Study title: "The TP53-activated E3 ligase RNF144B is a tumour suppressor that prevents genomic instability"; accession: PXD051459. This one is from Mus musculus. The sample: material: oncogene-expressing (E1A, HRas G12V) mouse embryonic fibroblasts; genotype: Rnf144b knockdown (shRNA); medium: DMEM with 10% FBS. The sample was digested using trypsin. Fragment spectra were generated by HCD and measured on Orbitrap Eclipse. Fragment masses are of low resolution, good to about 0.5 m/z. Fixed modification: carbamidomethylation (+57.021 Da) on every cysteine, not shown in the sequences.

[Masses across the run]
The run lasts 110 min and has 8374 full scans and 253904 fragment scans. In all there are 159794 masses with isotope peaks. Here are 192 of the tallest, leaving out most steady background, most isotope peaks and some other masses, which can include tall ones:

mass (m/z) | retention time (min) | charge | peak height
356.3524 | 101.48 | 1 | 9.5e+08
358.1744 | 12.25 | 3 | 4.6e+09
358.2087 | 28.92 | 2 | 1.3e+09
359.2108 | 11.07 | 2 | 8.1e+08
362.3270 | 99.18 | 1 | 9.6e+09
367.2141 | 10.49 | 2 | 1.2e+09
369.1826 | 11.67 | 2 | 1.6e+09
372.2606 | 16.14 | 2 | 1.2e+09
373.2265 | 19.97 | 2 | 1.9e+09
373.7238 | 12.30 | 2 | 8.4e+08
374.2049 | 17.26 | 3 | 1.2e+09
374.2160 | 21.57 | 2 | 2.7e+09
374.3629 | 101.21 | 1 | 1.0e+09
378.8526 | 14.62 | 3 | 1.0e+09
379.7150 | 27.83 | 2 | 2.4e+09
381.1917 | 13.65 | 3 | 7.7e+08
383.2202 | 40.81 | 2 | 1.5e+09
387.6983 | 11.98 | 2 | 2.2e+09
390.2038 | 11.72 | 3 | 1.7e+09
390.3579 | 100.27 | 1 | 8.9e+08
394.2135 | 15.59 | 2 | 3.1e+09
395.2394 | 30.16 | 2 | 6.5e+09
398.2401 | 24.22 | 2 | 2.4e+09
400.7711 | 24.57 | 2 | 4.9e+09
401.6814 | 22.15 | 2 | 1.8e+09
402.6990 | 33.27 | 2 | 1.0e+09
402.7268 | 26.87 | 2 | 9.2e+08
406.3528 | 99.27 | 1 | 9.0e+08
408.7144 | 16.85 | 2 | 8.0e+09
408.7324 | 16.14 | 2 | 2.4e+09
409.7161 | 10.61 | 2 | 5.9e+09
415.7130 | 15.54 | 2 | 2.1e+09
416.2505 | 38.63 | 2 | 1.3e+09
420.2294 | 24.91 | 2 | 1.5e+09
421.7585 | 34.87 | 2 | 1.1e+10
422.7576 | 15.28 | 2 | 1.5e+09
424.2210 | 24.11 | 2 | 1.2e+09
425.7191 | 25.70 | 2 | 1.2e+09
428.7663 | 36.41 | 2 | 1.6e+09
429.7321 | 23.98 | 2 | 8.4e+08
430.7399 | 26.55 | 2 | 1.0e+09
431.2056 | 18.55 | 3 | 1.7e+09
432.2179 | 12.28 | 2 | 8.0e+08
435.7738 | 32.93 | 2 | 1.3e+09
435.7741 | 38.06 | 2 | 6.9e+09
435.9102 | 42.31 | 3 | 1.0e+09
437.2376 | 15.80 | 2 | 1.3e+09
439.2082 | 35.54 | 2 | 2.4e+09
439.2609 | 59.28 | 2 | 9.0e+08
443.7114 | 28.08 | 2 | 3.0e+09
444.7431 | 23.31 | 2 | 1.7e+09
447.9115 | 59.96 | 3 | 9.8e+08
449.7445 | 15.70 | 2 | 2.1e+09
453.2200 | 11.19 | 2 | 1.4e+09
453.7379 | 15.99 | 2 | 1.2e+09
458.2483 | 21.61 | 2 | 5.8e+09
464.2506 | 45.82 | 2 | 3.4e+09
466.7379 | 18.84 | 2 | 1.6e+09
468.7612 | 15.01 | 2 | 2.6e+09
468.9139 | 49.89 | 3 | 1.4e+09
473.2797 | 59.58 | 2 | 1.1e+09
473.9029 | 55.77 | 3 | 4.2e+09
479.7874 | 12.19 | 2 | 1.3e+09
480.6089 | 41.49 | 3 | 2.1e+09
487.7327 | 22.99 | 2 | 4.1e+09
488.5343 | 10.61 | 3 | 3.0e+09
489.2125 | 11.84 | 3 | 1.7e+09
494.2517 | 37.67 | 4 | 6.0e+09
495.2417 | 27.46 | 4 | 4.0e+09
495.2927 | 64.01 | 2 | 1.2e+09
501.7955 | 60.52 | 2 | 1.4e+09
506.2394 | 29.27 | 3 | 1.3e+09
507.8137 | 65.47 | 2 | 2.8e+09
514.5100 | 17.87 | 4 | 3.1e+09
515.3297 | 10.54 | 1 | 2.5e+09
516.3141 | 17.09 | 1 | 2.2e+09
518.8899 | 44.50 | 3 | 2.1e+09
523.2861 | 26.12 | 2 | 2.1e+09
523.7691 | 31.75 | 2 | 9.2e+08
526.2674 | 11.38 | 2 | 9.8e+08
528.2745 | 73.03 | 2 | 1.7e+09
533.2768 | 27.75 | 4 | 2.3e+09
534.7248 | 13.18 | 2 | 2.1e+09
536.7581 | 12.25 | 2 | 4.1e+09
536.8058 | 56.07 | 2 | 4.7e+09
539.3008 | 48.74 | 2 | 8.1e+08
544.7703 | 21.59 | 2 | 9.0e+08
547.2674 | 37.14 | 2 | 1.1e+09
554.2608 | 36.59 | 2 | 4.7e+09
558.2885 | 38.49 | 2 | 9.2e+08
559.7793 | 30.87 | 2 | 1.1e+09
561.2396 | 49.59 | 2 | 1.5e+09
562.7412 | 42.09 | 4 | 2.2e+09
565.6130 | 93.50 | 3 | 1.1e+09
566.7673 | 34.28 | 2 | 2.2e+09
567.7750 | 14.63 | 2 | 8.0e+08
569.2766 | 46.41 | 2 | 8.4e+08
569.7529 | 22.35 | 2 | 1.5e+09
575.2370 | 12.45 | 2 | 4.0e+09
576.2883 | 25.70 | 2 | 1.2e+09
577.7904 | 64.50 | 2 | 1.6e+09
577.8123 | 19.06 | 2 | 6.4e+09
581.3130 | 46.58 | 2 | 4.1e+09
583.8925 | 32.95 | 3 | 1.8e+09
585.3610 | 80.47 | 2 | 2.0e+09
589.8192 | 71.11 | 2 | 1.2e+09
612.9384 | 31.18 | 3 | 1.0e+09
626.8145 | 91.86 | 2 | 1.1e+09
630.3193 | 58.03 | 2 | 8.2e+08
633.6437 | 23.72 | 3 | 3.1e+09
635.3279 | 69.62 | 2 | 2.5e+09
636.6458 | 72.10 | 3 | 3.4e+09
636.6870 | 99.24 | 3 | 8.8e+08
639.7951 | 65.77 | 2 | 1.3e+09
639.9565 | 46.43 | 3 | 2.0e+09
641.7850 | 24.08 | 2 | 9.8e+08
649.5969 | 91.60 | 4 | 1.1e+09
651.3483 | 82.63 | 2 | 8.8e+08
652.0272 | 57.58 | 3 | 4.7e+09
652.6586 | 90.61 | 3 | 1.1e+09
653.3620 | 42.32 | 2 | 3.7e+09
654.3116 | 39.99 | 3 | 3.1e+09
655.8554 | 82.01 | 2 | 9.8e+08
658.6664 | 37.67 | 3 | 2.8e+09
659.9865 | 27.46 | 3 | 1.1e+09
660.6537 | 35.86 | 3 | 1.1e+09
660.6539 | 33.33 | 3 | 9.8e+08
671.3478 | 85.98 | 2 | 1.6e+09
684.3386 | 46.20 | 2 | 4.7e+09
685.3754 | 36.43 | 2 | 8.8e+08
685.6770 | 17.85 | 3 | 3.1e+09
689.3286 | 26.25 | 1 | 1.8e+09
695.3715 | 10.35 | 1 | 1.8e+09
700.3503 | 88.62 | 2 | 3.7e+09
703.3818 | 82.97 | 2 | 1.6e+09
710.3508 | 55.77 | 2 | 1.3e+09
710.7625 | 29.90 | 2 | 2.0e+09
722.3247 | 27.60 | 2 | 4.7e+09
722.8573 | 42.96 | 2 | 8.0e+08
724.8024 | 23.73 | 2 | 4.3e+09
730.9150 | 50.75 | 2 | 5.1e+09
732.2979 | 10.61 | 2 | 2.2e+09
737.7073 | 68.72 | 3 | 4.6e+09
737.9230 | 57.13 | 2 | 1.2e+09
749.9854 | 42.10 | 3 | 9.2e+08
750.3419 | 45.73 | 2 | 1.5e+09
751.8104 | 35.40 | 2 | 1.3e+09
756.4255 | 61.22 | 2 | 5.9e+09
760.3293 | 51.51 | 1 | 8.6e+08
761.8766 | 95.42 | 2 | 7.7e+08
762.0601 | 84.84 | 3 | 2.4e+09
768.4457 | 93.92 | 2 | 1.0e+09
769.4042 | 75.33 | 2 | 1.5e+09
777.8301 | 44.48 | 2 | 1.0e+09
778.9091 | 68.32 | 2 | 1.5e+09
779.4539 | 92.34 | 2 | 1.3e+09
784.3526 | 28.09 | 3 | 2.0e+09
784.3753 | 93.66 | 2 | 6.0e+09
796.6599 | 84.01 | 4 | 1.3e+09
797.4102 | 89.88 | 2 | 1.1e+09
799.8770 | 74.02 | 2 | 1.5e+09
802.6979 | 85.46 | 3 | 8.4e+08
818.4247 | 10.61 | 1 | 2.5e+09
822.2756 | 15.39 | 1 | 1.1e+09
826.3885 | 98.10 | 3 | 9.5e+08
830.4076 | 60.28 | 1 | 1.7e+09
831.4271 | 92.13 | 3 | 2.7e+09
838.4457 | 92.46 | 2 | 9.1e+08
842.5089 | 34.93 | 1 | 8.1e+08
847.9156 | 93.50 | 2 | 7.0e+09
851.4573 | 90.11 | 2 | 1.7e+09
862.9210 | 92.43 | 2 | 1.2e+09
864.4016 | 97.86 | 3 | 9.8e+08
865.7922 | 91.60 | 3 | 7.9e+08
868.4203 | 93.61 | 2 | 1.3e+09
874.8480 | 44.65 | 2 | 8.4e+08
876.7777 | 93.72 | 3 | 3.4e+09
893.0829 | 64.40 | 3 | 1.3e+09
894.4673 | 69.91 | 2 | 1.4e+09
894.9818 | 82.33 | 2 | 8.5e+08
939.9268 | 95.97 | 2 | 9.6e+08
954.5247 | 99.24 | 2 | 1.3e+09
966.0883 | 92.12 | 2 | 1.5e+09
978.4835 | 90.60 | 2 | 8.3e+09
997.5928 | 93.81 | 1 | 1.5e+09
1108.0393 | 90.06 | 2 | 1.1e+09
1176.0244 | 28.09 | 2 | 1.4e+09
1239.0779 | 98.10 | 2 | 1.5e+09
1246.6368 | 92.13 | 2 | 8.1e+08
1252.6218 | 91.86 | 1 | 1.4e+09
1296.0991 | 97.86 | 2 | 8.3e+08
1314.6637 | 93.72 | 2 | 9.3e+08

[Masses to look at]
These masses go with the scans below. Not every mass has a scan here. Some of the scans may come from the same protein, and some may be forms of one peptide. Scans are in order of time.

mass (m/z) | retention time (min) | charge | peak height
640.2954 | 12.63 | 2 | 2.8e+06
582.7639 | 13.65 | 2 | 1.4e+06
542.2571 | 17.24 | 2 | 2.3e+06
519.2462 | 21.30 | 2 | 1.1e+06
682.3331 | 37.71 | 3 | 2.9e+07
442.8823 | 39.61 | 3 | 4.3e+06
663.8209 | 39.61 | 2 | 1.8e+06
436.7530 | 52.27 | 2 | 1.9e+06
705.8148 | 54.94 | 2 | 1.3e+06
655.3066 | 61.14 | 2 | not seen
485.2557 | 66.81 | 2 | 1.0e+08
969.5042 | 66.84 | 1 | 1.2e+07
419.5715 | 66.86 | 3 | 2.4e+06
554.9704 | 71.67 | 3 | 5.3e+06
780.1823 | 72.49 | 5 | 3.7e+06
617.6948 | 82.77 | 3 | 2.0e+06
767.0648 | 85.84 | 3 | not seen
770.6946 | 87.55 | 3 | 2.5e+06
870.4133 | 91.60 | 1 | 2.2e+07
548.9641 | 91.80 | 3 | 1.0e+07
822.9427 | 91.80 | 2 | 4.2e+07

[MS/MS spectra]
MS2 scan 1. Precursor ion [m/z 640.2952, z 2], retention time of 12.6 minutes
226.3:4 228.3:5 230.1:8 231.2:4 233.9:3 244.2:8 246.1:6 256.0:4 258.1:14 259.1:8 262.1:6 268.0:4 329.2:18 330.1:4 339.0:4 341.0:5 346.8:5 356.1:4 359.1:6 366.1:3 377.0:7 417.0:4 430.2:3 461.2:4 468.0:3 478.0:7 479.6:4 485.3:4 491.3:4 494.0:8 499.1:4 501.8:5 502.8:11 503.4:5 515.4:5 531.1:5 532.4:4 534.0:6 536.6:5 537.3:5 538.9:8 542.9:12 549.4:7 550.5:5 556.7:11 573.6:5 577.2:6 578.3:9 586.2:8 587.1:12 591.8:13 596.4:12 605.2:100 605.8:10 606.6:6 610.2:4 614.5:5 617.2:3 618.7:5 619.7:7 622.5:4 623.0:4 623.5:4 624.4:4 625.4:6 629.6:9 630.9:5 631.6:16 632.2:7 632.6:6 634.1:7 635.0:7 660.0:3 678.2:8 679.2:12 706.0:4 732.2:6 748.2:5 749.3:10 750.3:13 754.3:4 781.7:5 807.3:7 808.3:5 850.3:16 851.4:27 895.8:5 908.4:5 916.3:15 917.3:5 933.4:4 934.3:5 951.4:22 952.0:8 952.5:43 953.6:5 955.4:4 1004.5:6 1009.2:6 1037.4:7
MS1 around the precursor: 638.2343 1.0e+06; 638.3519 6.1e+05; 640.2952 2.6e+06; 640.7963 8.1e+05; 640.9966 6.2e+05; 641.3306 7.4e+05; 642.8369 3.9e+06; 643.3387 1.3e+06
Likeliest peptide: APCTTAEATTEK
Assignment confidence: very high, 99%
Also possible: -
Protein: Terminal uridylyltransferase 4 (Tut4, B2RX14)
Ions assigned:
258.1: y2-H2O
329.2: b3
359.1: y3-H2O
430.2: b4
531.1: b5
556.7: y10^2+
605.2: y11^2+
678.2: y6
749.3: y7
850.3: y8
933.4: y9-H2O
934.3: y9-NH3
951.4: y9

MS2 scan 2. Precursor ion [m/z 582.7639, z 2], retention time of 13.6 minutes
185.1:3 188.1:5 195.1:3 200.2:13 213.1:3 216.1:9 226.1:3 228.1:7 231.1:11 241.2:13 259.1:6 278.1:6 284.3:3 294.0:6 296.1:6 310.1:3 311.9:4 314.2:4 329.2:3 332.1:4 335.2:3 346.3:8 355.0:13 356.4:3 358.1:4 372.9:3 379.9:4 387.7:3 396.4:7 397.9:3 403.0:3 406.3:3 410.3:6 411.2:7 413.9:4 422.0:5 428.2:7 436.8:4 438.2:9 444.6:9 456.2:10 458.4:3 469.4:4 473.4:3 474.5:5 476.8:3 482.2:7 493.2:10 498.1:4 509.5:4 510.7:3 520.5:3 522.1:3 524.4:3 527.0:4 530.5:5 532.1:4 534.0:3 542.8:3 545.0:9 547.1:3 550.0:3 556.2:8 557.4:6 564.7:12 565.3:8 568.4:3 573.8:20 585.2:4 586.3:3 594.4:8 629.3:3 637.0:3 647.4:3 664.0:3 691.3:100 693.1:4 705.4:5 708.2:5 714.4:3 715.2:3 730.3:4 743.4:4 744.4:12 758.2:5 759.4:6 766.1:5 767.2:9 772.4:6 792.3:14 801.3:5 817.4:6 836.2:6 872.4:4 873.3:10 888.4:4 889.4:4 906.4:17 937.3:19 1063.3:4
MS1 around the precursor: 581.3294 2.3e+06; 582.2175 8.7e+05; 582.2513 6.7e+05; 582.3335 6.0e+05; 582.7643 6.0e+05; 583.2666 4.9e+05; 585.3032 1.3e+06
Likeliest peptide: EENTPTSQMK
Assignment confidence: very high, 99%
Also possible: -
Protein: Terminal uridylyltransferase 4 (Tut4, B2RX14)
Ions assigned:
231.1: a2
241.2: b2-H2O
259.1: b2
278.1: y2
346.3: y6^2+
406.3: y3
456.2: b4-H2O
493.2: y4
573.8: parent-H2O^2+
594.4: y5
691.3: y6
759.4: b7
792.3: y7
888.4: y8-H2O
906.4: y8

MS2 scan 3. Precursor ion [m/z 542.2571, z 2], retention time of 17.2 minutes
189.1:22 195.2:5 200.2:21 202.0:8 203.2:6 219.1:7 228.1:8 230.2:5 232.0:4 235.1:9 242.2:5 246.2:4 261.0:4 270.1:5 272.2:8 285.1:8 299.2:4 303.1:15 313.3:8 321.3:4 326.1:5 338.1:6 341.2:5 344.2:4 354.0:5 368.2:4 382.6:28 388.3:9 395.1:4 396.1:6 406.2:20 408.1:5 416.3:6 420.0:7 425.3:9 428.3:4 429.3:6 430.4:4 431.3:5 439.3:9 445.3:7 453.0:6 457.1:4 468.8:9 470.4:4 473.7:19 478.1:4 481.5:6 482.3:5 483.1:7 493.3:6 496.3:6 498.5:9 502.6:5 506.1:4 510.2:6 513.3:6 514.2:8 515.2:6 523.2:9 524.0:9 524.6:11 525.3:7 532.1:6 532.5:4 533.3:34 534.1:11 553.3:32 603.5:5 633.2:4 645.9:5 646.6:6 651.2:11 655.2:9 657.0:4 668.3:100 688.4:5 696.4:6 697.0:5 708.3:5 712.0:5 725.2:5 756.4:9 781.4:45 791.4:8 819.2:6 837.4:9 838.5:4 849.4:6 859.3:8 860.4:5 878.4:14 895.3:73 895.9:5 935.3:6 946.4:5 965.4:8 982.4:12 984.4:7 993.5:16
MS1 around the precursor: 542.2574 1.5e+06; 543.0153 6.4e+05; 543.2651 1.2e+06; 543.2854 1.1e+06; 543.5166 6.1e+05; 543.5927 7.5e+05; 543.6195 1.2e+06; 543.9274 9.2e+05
Likeliest peptide: TSNIDNTYR
Assignment confidence: very high, 99%
Also possible: -
Protein: tRNA (guanine(37)-N(1))-methyltransferase (Trmt5, Q9D0C4)
Ions assigned:
189.1: b2
285.1: b3-H2O
303.1: b3
338.1: y2
416.3: b4
439.3: y3
513.3: b5-H2O
514.2: b5-NH3
533.3: parent-H2O^2+
553.3: y4
651.2: y5-NH3
668.3: y5
781.4: y6
878.4: y7-NH3
895.3: y7
965.4: y8-NH3
982.4: y8

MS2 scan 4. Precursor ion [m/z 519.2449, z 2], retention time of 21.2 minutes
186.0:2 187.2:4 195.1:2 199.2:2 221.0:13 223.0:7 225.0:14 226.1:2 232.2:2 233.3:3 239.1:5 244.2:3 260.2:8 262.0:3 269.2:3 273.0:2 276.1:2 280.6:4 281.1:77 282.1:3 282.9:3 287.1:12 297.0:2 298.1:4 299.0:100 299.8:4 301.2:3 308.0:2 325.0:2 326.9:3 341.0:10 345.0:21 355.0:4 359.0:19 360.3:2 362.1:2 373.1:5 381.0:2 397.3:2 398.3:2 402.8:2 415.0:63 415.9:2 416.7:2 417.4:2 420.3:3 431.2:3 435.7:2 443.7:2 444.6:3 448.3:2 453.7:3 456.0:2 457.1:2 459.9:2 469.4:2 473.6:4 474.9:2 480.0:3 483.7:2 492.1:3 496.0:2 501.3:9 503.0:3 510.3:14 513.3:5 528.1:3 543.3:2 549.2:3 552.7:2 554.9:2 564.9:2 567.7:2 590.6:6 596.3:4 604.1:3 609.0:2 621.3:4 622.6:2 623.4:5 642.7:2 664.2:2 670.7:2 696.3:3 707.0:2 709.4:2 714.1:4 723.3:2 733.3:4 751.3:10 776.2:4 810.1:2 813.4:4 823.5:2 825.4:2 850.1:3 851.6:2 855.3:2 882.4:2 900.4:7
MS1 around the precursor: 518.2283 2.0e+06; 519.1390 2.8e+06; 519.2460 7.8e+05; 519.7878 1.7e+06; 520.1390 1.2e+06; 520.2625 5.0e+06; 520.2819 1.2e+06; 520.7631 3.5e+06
Likeliest peptide: HSVGELQHM
Assignment confidence: very high, 99%
Also possible: -
Protein: Carnitine O-palmitoyltransferase 2, mitochondrial (Cpt2, P52825)
Ions assigned:
225.0: b2
287.1: y2
415.0: y3
415.9: y3 isotope
623.4: b6
696.3: y6-H2O
733.3: b7-H2O
751.3: b7
813.4: y7
900.4: y8

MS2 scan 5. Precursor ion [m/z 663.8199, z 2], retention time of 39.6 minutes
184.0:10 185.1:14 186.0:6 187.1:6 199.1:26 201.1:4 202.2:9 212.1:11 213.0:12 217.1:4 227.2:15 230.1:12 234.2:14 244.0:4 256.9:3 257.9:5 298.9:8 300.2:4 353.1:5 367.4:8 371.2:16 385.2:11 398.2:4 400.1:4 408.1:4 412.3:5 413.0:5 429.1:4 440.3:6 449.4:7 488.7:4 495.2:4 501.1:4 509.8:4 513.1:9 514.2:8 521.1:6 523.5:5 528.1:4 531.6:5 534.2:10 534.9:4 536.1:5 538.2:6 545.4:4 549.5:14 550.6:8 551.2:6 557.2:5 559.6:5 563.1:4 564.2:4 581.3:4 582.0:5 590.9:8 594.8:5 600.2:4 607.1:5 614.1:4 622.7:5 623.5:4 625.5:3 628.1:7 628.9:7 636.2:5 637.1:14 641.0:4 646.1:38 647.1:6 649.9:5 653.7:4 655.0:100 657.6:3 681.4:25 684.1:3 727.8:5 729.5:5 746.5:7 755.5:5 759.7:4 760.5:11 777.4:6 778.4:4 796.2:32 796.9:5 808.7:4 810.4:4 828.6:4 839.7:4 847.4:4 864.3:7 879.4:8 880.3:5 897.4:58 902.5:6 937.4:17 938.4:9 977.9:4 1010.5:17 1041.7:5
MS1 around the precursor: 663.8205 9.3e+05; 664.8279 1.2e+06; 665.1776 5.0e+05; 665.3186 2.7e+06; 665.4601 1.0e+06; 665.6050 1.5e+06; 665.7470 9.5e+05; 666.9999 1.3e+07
Likeliest peptide: QTSLTDFYHSK
Assignment confidence: very high, 99%
Also possible: -
Protein: Cyclin-dependent kinase inhibitor 1 (Cdkn1a, P39689)
Ions assigned:
202.2: a2
212.1: b2-H2O
213.0: b2-NH3
217.1: y2-NH3
230.1: b2
234.2: y2
300.2: b3-NH3
371.2: y3
412.3: b4-H2O
534.2: y4
549.5: y9^2+
655.0: parent-H2O^2+
681.4: y5
796.2: y6
879.4: y7-H2O
897.4: y7
1010.5: y8

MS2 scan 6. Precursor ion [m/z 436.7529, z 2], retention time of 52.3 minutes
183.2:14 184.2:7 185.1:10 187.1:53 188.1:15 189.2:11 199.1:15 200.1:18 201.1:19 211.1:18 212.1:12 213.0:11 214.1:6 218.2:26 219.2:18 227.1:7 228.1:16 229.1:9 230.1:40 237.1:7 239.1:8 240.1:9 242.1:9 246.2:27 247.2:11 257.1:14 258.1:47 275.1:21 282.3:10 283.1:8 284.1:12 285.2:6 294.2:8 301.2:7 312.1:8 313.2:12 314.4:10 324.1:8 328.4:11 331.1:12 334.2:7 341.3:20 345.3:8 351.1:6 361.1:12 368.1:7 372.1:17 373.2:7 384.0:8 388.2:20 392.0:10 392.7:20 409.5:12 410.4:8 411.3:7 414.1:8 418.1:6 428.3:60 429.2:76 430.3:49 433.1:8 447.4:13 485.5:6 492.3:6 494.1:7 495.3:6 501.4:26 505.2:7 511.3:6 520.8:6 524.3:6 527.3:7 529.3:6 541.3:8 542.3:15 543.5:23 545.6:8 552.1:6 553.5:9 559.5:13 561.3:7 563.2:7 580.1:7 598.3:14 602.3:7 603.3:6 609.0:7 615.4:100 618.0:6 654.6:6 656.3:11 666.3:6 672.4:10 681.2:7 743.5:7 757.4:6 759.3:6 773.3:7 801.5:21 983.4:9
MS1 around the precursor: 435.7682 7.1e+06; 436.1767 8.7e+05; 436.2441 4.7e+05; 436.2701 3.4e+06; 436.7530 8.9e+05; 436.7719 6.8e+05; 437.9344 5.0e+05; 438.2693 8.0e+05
Likeliest peptide: AWNLLQK
Assignment confidence: moderate, 65%
Also possible: none of these - very low, 35%
Protein: Bifunctional coenzyme A synthase (Coasy, Q9DBL7), if the peptide is right
Ions assigned:
230.1: a2
240.1: b2-H2O
257.1: y2-H2O
258.1: b2
275.1: y2
372.1: b3
388.2: y3
501.4: y4
598.3: b5
615.4: y5
801.5: y6

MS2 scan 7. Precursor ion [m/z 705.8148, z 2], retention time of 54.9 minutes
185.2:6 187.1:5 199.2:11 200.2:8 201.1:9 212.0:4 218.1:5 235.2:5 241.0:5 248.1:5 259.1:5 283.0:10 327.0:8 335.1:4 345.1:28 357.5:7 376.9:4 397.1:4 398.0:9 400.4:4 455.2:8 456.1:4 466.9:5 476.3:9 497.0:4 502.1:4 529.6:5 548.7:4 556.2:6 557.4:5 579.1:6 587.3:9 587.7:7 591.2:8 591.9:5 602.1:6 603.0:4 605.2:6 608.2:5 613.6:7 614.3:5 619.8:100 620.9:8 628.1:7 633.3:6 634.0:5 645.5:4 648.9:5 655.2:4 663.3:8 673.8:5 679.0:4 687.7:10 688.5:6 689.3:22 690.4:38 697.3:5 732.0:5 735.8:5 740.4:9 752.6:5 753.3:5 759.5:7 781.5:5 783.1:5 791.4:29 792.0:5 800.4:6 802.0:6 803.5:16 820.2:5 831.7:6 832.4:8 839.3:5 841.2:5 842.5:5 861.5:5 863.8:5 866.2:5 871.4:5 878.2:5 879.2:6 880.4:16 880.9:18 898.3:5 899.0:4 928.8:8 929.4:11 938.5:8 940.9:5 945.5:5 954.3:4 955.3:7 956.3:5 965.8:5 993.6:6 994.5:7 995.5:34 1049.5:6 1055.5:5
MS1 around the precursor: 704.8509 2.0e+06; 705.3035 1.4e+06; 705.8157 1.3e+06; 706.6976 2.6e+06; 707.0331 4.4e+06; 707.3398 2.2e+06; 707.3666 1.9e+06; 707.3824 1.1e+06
Likeliest peptide: EGNDGFTVDMPTK
Assignment confidence: very high, 99%
Also possible: -
Protein: Biorientation of chromosomes in cell division protein 1-like 1 (Bod1l, E9Q6J5)
Ions assigned:
187.1: b2
248.1: y2
283.0: b3-H2O
345.1: y3
398.0: b4-H2O
455.2: b5-H2O
476.3: y4
591.2: y5
690.4: y6
791.4: y7
938.5: y8
995.5: y9

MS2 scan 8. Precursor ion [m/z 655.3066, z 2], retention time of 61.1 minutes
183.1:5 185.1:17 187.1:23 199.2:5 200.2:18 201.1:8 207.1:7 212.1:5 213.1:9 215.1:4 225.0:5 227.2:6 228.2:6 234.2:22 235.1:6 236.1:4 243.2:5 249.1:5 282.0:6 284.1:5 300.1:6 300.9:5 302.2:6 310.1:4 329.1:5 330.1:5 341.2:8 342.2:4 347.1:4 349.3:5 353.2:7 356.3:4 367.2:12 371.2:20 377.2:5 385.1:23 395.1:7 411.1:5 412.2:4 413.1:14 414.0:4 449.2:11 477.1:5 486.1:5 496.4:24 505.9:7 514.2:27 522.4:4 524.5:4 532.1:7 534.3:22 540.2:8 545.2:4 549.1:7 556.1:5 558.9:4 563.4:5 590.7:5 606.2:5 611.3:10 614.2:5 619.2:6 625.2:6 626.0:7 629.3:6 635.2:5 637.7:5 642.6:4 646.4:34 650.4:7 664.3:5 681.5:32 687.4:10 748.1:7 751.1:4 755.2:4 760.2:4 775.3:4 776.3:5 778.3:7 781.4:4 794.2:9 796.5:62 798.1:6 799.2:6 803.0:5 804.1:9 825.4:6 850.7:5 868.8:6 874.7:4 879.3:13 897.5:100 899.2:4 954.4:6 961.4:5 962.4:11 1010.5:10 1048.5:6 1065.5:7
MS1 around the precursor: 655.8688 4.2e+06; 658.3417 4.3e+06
Relative to scan 5, the neutral mass is about 17.03 Da lighter. Shared peaks include scan 5's y2, y3, y4, y5, y6, y7 and y8. Moved by the same mass: that scan's b2 to 213.1.
Likeliest peptide: (-17.03)-QTSLTDFYHSK
Assignment confidence: very high, 99%
Also possible: -
Protein: Cyclin-dependent kinase inhibitor 1 (Cdkn1a, P39689)
Ions assigned:
185.1: a2
213.1: b2
234.2: y2
300.1: b3
341.2: y5^2+
353.2: y3-H2O
371.2: y3
385.1: a4
413.1: b4
414.0: b4 isotope
449.2: y7^2+
514.2: b5
534.3: y4
611.3: b6-H2O
629.3: b6
646.4: parent-H2O^2+
681.5: y5
776.3: b7
778.3: y6-H2O
796.5: y6
879.3: y7-H2O
897.5: y7
1010.5: y8

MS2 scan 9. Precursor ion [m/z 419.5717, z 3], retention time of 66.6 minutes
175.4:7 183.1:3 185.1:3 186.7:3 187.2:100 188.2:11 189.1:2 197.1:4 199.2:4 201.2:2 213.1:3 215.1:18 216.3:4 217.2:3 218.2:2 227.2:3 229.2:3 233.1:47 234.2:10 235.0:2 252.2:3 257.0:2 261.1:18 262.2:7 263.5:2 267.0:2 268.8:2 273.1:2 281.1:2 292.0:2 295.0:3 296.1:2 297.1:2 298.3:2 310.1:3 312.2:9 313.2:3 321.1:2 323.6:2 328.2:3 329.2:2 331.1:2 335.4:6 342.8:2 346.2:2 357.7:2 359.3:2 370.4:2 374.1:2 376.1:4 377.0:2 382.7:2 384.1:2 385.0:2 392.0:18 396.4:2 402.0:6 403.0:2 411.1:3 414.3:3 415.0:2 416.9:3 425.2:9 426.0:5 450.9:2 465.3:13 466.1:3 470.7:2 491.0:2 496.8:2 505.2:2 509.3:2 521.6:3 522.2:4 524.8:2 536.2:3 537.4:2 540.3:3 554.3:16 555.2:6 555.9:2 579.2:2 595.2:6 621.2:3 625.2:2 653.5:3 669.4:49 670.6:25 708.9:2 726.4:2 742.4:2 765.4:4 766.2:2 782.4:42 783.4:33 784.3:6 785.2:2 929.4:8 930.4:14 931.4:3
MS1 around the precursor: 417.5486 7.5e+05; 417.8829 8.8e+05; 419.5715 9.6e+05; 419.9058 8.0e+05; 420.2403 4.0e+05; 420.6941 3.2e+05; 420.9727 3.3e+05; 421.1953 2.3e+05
Likeliest peptide: TILFIDEIHR
Assignment confidence: very high, 99%
Also possible: -
Protein: ATPase WRNIP1 (Wrnip1, Q91XU0)
Ions assigned:
187.2: a2
215.1: b2
312.2: y2
328.2: b3
392.0: y6^2+
425.2: y3
465.3: y7^2+
554.3: y4
555.2: y4 isotope
669.4: y5
670.6: y5 isotope
782.4: y6
929.4: y7

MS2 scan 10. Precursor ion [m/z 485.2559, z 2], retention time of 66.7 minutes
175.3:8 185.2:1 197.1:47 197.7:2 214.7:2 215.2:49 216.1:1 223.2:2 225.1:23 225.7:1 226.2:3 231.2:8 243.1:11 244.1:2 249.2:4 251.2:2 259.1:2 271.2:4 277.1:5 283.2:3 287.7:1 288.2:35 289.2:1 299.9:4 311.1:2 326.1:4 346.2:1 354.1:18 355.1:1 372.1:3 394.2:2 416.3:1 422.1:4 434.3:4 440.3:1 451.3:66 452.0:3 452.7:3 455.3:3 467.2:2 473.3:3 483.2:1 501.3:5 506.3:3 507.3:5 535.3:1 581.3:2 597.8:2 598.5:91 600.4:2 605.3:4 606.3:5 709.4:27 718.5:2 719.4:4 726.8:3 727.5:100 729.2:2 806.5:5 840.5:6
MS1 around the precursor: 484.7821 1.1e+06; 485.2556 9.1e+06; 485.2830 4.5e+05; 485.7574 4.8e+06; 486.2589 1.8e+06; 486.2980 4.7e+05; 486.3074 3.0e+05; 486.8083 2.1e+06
Likeliest peptide: ELEFYLR
Assignment confidence: high, 95%
Also possible: -
Protein: Small ribosomal subunit protein eS8 (Rps8, P62242)
Ions assigned:
175.3: y1
215.2: a2
225.1: b2-H2O
243.1: b2
271.2: y2-NH3
288.2: y2
299.9: y4^2+
354.1: b3-H2O
355.1: b3-H2O isotope
372.1: b3
434.3: y3-NH3
451.3: y3
501.3: b4-H2O
598.5: y4
709.4: y5-H2O
727.5: y5
840.5: y6

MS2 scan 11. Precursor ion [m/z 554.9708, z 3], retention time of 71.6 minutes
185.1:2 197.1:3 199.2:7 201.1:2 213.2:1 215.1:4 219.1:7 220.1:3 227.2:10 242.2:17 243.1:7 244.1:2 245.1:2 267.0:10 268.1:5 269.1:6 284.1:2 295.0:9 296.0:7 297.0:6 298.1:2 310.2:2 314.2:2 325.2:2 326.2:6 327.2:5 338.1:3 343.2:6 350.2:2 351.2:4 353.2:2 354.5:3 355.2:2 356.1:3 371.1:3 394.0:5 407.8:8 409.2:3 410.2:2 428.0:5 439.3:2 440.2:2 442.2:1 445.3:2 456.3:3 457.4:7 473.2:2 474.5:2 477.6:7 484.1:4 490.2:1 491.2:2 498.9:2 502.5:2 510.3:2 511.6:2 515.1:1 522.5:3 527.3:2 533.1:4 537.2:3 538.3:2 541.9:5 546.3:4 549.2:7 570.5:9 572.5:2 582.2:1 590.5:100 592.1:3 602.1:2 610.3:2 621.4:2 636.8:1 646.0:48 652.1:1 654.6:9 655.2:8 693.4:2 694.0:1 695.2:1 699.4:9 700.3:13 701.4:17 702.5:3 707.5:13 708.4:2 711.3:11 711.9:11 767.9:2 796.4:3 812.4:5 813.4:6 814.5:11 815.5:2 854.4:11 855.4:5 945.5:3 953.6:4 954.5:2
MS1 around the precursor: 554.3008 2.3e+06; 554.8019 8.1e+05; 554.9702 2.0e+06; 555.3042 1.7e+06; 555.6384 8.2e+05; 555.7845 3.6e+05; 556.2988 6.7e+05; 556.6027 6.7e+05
Likeliest peptide: AGLLEPEVFHLNPAR
Assignment confidence: very high, 99%
Also possible: -
Protein: Carnitine O-palmitoyltransferase 2, mitochondrial (Cpt2, P52825)
Ions assigned:
242.2: b3
343.2: y3
355.2: b4
457.4: y4
541.9: y9^2+
570.5: y5
590.5: y10^2+
646.0: y11-H2O^2+
654.6: y11^2+
700.3: b13-H2O^2+
707.5: y6
708.4: y6 isotope
711.3: y12^2+
854.4: y7
855.4: y7 isotope
953.6: y8
954.5: y8 isotope

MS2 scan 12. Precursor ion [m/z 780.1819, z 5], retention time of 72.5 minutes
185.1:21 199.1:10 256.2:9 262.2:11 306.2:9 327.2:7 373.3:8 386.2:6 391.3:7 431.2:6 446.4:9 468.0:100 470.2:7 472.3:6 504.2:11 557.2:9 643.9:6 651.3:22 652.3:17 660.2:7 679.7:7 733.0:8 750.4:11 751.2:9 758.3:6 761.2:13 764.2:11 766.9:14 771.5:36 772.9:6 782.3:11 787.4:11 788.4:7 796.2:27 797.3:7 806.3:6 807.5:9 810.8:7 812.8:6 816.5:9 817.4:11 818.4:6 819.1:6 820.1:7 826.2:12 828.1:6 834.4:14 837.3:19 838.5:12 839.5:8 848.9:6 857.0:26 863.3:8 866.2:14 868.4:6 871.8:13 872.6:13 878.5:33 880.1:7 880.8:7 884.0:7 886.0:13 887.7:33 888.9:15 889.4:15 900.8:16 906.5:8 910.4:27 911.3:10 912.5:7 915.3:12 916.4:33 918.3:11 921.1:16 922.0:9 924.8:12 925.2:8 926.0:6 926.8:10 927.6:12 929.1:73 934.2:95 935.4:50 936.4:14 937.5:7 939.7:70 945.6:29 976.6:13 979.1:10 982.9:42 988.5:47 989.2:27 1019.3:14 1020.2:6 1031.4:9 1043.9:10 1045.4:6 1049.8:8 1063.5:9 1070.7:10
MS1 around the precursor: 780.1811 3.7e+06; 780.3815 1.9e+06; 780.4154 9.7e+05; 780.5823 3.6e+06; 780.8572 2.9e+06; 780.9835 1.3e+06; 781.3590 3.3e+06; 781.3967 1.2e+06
Likeliest peptide: AINSLGIHVLDSSRPTDPLSHSSNCSSEPSVFIEDK at M+1
Assignment confidence: high, 95%
Also possible: -
Protein: ATPase WRNIP1 (Wrnip1, Q91XU0)
Ions assigned:
185.1: b2
262.2: y2
386.2: b4
391.3: y3
468.0: y8^2+
504.2: y4
651.3: y5
750.4: y6
806.3: b8
837.3: y7
838.5: y7 isotope
916.4: b26^3+ or y8-H2O
934.2: y8
988.5: b28^3+
1045.4: y9-H2O
1063.5: y9

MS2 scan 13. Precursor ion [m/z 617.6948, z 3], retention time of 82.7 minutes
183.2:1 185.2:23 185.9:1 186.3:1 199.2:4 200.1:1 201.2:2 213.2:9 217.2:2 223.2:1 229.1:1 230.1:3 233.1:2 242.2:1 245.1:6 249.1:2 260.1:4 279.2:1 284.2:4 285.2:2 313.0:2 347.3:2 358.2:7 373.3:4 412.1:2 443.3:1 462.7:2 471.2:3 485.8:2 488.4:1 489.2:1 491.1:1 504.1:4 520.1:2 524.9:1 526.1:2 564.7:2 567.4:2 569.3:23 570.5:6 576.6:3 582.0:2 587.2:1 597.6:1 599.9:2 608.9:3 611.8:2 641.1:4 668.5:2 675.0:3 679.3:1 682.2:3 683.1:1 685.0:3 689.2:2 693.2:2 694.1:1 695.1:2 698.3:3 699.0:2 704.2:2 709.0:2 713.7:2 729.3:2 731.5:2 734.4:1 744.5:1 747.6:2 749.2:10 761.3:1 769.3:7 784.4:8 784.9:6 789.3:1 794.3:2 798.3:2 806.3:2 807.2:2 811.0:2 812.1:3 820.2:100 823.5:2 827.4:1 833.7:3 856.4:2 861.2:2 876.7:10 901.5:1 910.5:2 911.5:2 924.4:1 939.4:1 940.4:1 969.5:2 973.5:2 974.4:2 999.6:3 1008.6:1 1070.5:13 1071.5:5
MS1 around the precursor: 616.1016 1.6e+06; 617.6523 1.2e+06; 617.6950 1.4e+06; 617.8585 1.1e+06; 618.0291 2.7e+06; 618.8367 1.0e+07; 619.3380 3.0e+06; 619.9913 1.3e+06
Likeliest peptide: VIAATN(+0.98)RVDILDPALLR
Assignment confidence: high, 90%
Also possible: -
Protein: 26S proteasome regulatory subunit 6A (Psmc3, O88685)
Ions assigned:
185.2: a2
213.2: b2
284.2: b3
471.2: b9^2+
569.3: y5
570.5: y5 isotope
641.1: y11^2+
698.3: y12^2+
749.2: y13^2+
784.4: y14^2+
820.2: y15^2+
876.7: y16^2+
910.5: y8

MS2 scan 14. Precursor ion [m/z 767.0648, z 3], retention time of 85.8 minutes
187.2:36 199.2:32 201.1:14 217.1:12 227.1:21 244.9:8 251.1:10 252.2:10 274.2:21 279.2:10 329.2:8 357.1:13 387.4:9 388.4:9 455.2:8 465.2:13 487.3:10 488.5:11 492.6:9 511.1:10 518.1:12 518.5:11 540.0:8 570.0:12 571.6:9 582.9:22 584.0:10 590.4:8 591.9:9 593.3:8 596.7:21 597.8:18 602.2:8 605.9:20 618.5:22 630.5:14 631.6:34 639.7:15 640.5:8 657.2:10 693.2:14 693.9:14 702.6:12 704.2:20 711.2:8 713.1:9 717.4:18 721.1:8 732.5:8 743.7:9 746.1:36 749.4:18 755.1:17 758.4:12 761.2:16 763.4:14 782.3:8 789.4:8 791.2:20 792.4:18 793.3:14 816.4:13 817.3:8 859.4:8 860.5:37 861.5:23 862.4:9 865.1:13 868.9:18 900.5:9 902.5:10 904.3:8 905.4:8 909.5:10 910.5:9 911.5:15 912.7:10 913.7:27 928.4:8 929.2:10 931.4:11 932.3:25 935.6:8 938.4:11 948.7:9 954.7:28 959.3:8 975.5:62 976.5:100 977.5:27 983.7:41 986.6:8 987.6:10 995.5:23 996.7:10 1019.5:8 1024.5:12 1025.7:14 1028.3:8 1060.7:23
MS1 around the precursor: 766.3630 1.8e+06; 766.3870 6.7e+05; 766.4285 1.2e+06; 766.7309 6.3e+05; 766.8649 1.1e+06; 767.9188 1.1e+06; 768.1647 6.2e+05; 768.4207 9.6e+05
Likeliest peptide: LLFEVTSANVVKDPPSNSTPSP
Assignment confidence: very low, 30%
Also possible: none of these - moderate, 70%
Protein: Sorting nexin family member 21 (Snx21, G3UYL5), if the peptide is right
Ions assigned:
199.2: a2
227.1: b2
975.5: b9

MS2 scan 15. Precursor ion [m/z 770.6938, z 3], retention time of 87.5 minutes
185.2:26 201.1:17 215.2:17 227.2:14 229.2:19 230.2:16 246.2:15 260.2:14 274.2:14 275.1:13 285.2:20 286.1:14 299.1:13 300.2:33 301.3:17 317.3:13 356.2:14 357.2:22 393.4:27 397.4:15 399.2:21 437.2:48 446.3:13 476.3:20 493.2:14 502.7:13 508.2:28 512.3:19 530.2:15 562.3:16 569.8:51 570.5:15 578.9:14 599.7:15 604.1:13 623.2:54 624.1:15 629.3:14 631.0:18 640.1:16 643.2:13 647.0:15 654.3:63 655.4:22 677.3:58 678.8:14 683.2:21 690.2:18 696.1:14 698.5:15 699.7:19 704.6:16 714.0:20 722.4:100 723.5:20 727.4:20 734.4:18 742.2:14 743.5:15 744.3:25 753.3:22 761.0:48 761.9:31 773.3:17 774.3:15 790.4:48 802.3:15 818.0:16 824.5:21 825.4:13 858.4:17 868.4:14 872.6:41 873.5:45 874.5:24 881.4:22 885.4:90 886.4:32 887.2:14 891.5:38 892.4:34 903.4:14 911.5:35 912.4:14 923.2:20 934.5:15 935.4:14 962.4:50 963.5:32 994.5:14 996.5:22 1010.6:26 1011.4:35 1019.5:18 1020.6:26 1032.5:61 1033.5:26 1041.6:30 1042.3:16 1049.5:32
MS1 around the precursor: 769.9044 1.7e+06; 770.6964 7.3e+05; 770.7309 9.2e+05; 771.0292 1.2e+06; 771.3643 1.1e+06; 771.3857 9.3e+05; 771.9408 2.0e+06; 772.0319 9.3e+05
Likeliest peptide: REYLDLTASNN(+0.98)FYVDDFAR
Assignment confidence: moderate, 70%
Also possible: REYLDLTASN(+0.98)NFYVDDFAR - very low, 30%
The doubt is over which residue is modified.
Protein: UDP-glucose:glycoprotein glucosyltransferase 1 (Uggt1, Q6P5E4)
Ions assigned (top candidate):
246.2: y2
446.3: b7^2+
508.2: y4
562.3: b4
623.2: y5
624.1: y5 isotope
677.3: b5
722.4: y6
723.5: y6 isotope
761.0: y13^2+
773.3: b6-NH3
790.4: b6
873.5: b7-H2O
874.5: b7-H2O isotope
885.4: y7
886.4: y7 isotope
891.5: b7
934.5: a8
962.4: b8
963.5: b8 isotope
1032.5: y8
1033.5: y8 isotope
1049.5: b9

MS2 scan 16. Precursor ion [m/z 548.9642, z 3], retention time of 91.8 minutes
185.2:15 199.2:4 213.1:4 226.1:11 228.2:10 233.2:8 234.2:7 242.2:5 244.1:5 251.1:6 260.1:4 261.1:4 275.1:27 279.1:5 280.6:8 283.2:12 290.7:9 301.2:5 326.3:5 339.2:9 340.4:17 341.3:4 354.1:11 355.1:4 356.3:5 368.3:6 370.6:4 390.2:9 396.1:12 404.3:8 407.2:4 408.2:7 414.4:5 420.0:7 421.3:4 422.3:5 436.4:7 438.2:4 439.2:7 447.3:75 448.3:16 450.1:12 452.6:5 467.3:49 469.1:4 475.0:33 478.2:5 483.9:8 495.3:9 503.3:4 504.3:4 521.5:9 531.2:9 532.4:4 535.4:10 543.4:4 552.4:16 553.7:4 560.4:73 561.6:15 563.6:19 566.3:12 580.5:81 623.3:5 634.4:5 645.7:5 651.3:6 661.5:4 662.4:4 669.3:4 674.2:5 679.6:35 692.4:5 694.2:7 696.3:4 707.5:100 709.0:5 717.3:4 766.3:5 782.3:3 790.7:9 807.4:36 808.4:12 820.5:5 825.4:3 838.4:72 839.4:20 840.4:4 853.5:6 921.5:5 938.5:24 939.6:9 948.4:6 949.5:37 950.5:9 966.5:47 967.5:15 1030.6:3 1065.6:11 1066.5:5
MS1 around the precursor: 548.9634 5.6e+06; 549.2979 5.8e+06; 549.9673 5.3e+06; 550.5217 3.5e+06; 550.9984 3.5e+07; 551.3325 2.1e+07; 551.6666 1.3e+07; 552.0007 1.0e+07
Likeliest peptide: LAGPQLVQMFIGDGAK
Assignment confidence: very high, 99%
Also possible: -
Protein: 26S proteasome regulatory subunit 6A (Psmc3, O88685)
Ions assigned:
185.2: b2
242.2: b3
275.1: y3
290.7: b6^2+
339.2: b4
340.4: b7^2+
354.1: y7^2+
390.2: y4
404.3: b8^2+
447.3: y5
448.3: y5 isotope
467.3: b5
475.0: y9-H2O^2+
483.9: y9^2+
552.4: a6
560.4: y6
580.5: b6
661.5: b7-H2O
662.4: b7-NH3
679.6: b7
707.5: y7
807.4: b8
808.4: b8 isotope
838.4: y8
839.4: y8 isotope
938.5: b9
939.6: b9 isotope
966.5: y9
967.5: y9 isotope
1065.6: y10
1066.5: y10 isotope

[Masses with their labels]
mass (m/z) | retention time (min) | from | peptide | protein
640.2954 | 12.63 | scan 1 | APCTTAEATTEK | Tut4
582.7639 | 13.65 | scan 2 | EENTPTSQMK | Tut4
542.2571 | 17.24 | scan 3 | TSNIDNTYR | Trmt5
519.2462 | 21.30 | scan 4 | HSVGELQHM | Cpt2
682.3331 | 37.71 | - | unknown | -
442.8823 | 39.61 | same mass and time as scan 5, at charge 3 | QTSLTDFYHSK | Cdkn1a
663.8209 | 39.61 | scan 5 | QTSLTDFYHSK | Cdkn1a
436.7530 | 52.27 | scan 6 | AWNLLQK (uncertain) | Coasy, if the peptide is right
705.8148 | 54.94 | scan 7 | EGNDGFTVDMPTK | Bod1l
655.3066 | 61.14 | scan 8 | (-17.03)-QTSLTDFYHSK | Cdkn1a
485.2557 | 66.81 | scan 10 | ELEFYLR | Rps8
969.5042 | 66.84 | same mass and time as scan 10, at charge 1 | ELEFYLR | Rps8
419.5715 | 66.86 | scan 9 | TILFIDEIHR | Wrnip1
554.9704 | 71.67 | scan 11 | AGLLEPEVFHLNPAR | Cpt2
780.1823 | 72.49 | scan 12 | AINSLGIHVLDSSRPTDPLSHSSNCSSEPSVFIEDK at M+1 | Wrnip1
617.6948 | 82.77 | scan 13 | VIAATN(+0.98)RVDILDPALLR | Psmc3
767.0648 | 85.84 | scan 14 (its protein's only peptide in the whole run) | LLFEVTSANVVKDPPSNSTPSP (only a guess) | Snx21, if the peptide is right (rests on one peptide)
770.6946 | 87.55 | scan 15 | REYLDLTASNN(+0.98)FYVDDFAR (site uncertain) | Uggt1
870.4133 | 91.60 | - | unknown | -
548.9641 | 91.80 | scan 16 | LAGPQLVQMFIGDGAK | Psmc3
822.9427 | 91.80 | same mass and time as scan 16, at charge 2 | LAGPQLVQMFIGDGAK | Psmc3

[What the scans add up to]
- Scans 1 and 2: 2 peptides of Terminal uridylyltransferase 4 (Tut4, B2RX14). These scans cover residues 141-152 and 160-169 of its 1644 residues.
- Scans 4 and 11: 2 peptides of Carnitine O-palmitoyltransferase 2, mitochondrial (Cpt2, P52825). These scans cover residues 168-182 and 523-531 of its 658 residues.
- Scans 9 and 12: 2 peptides of ATPase WRNIP1 (Wrnip1, Q91XU0). These scans cover residues 318-327 and 387-422 of its 660 residues.
- Scans 13 and 16: 2 peptides of 26S proteasome regulatory subunit 6A (Psmc3, O88685). These scans cover residues 254-269 and 331-347 of its 442 residues.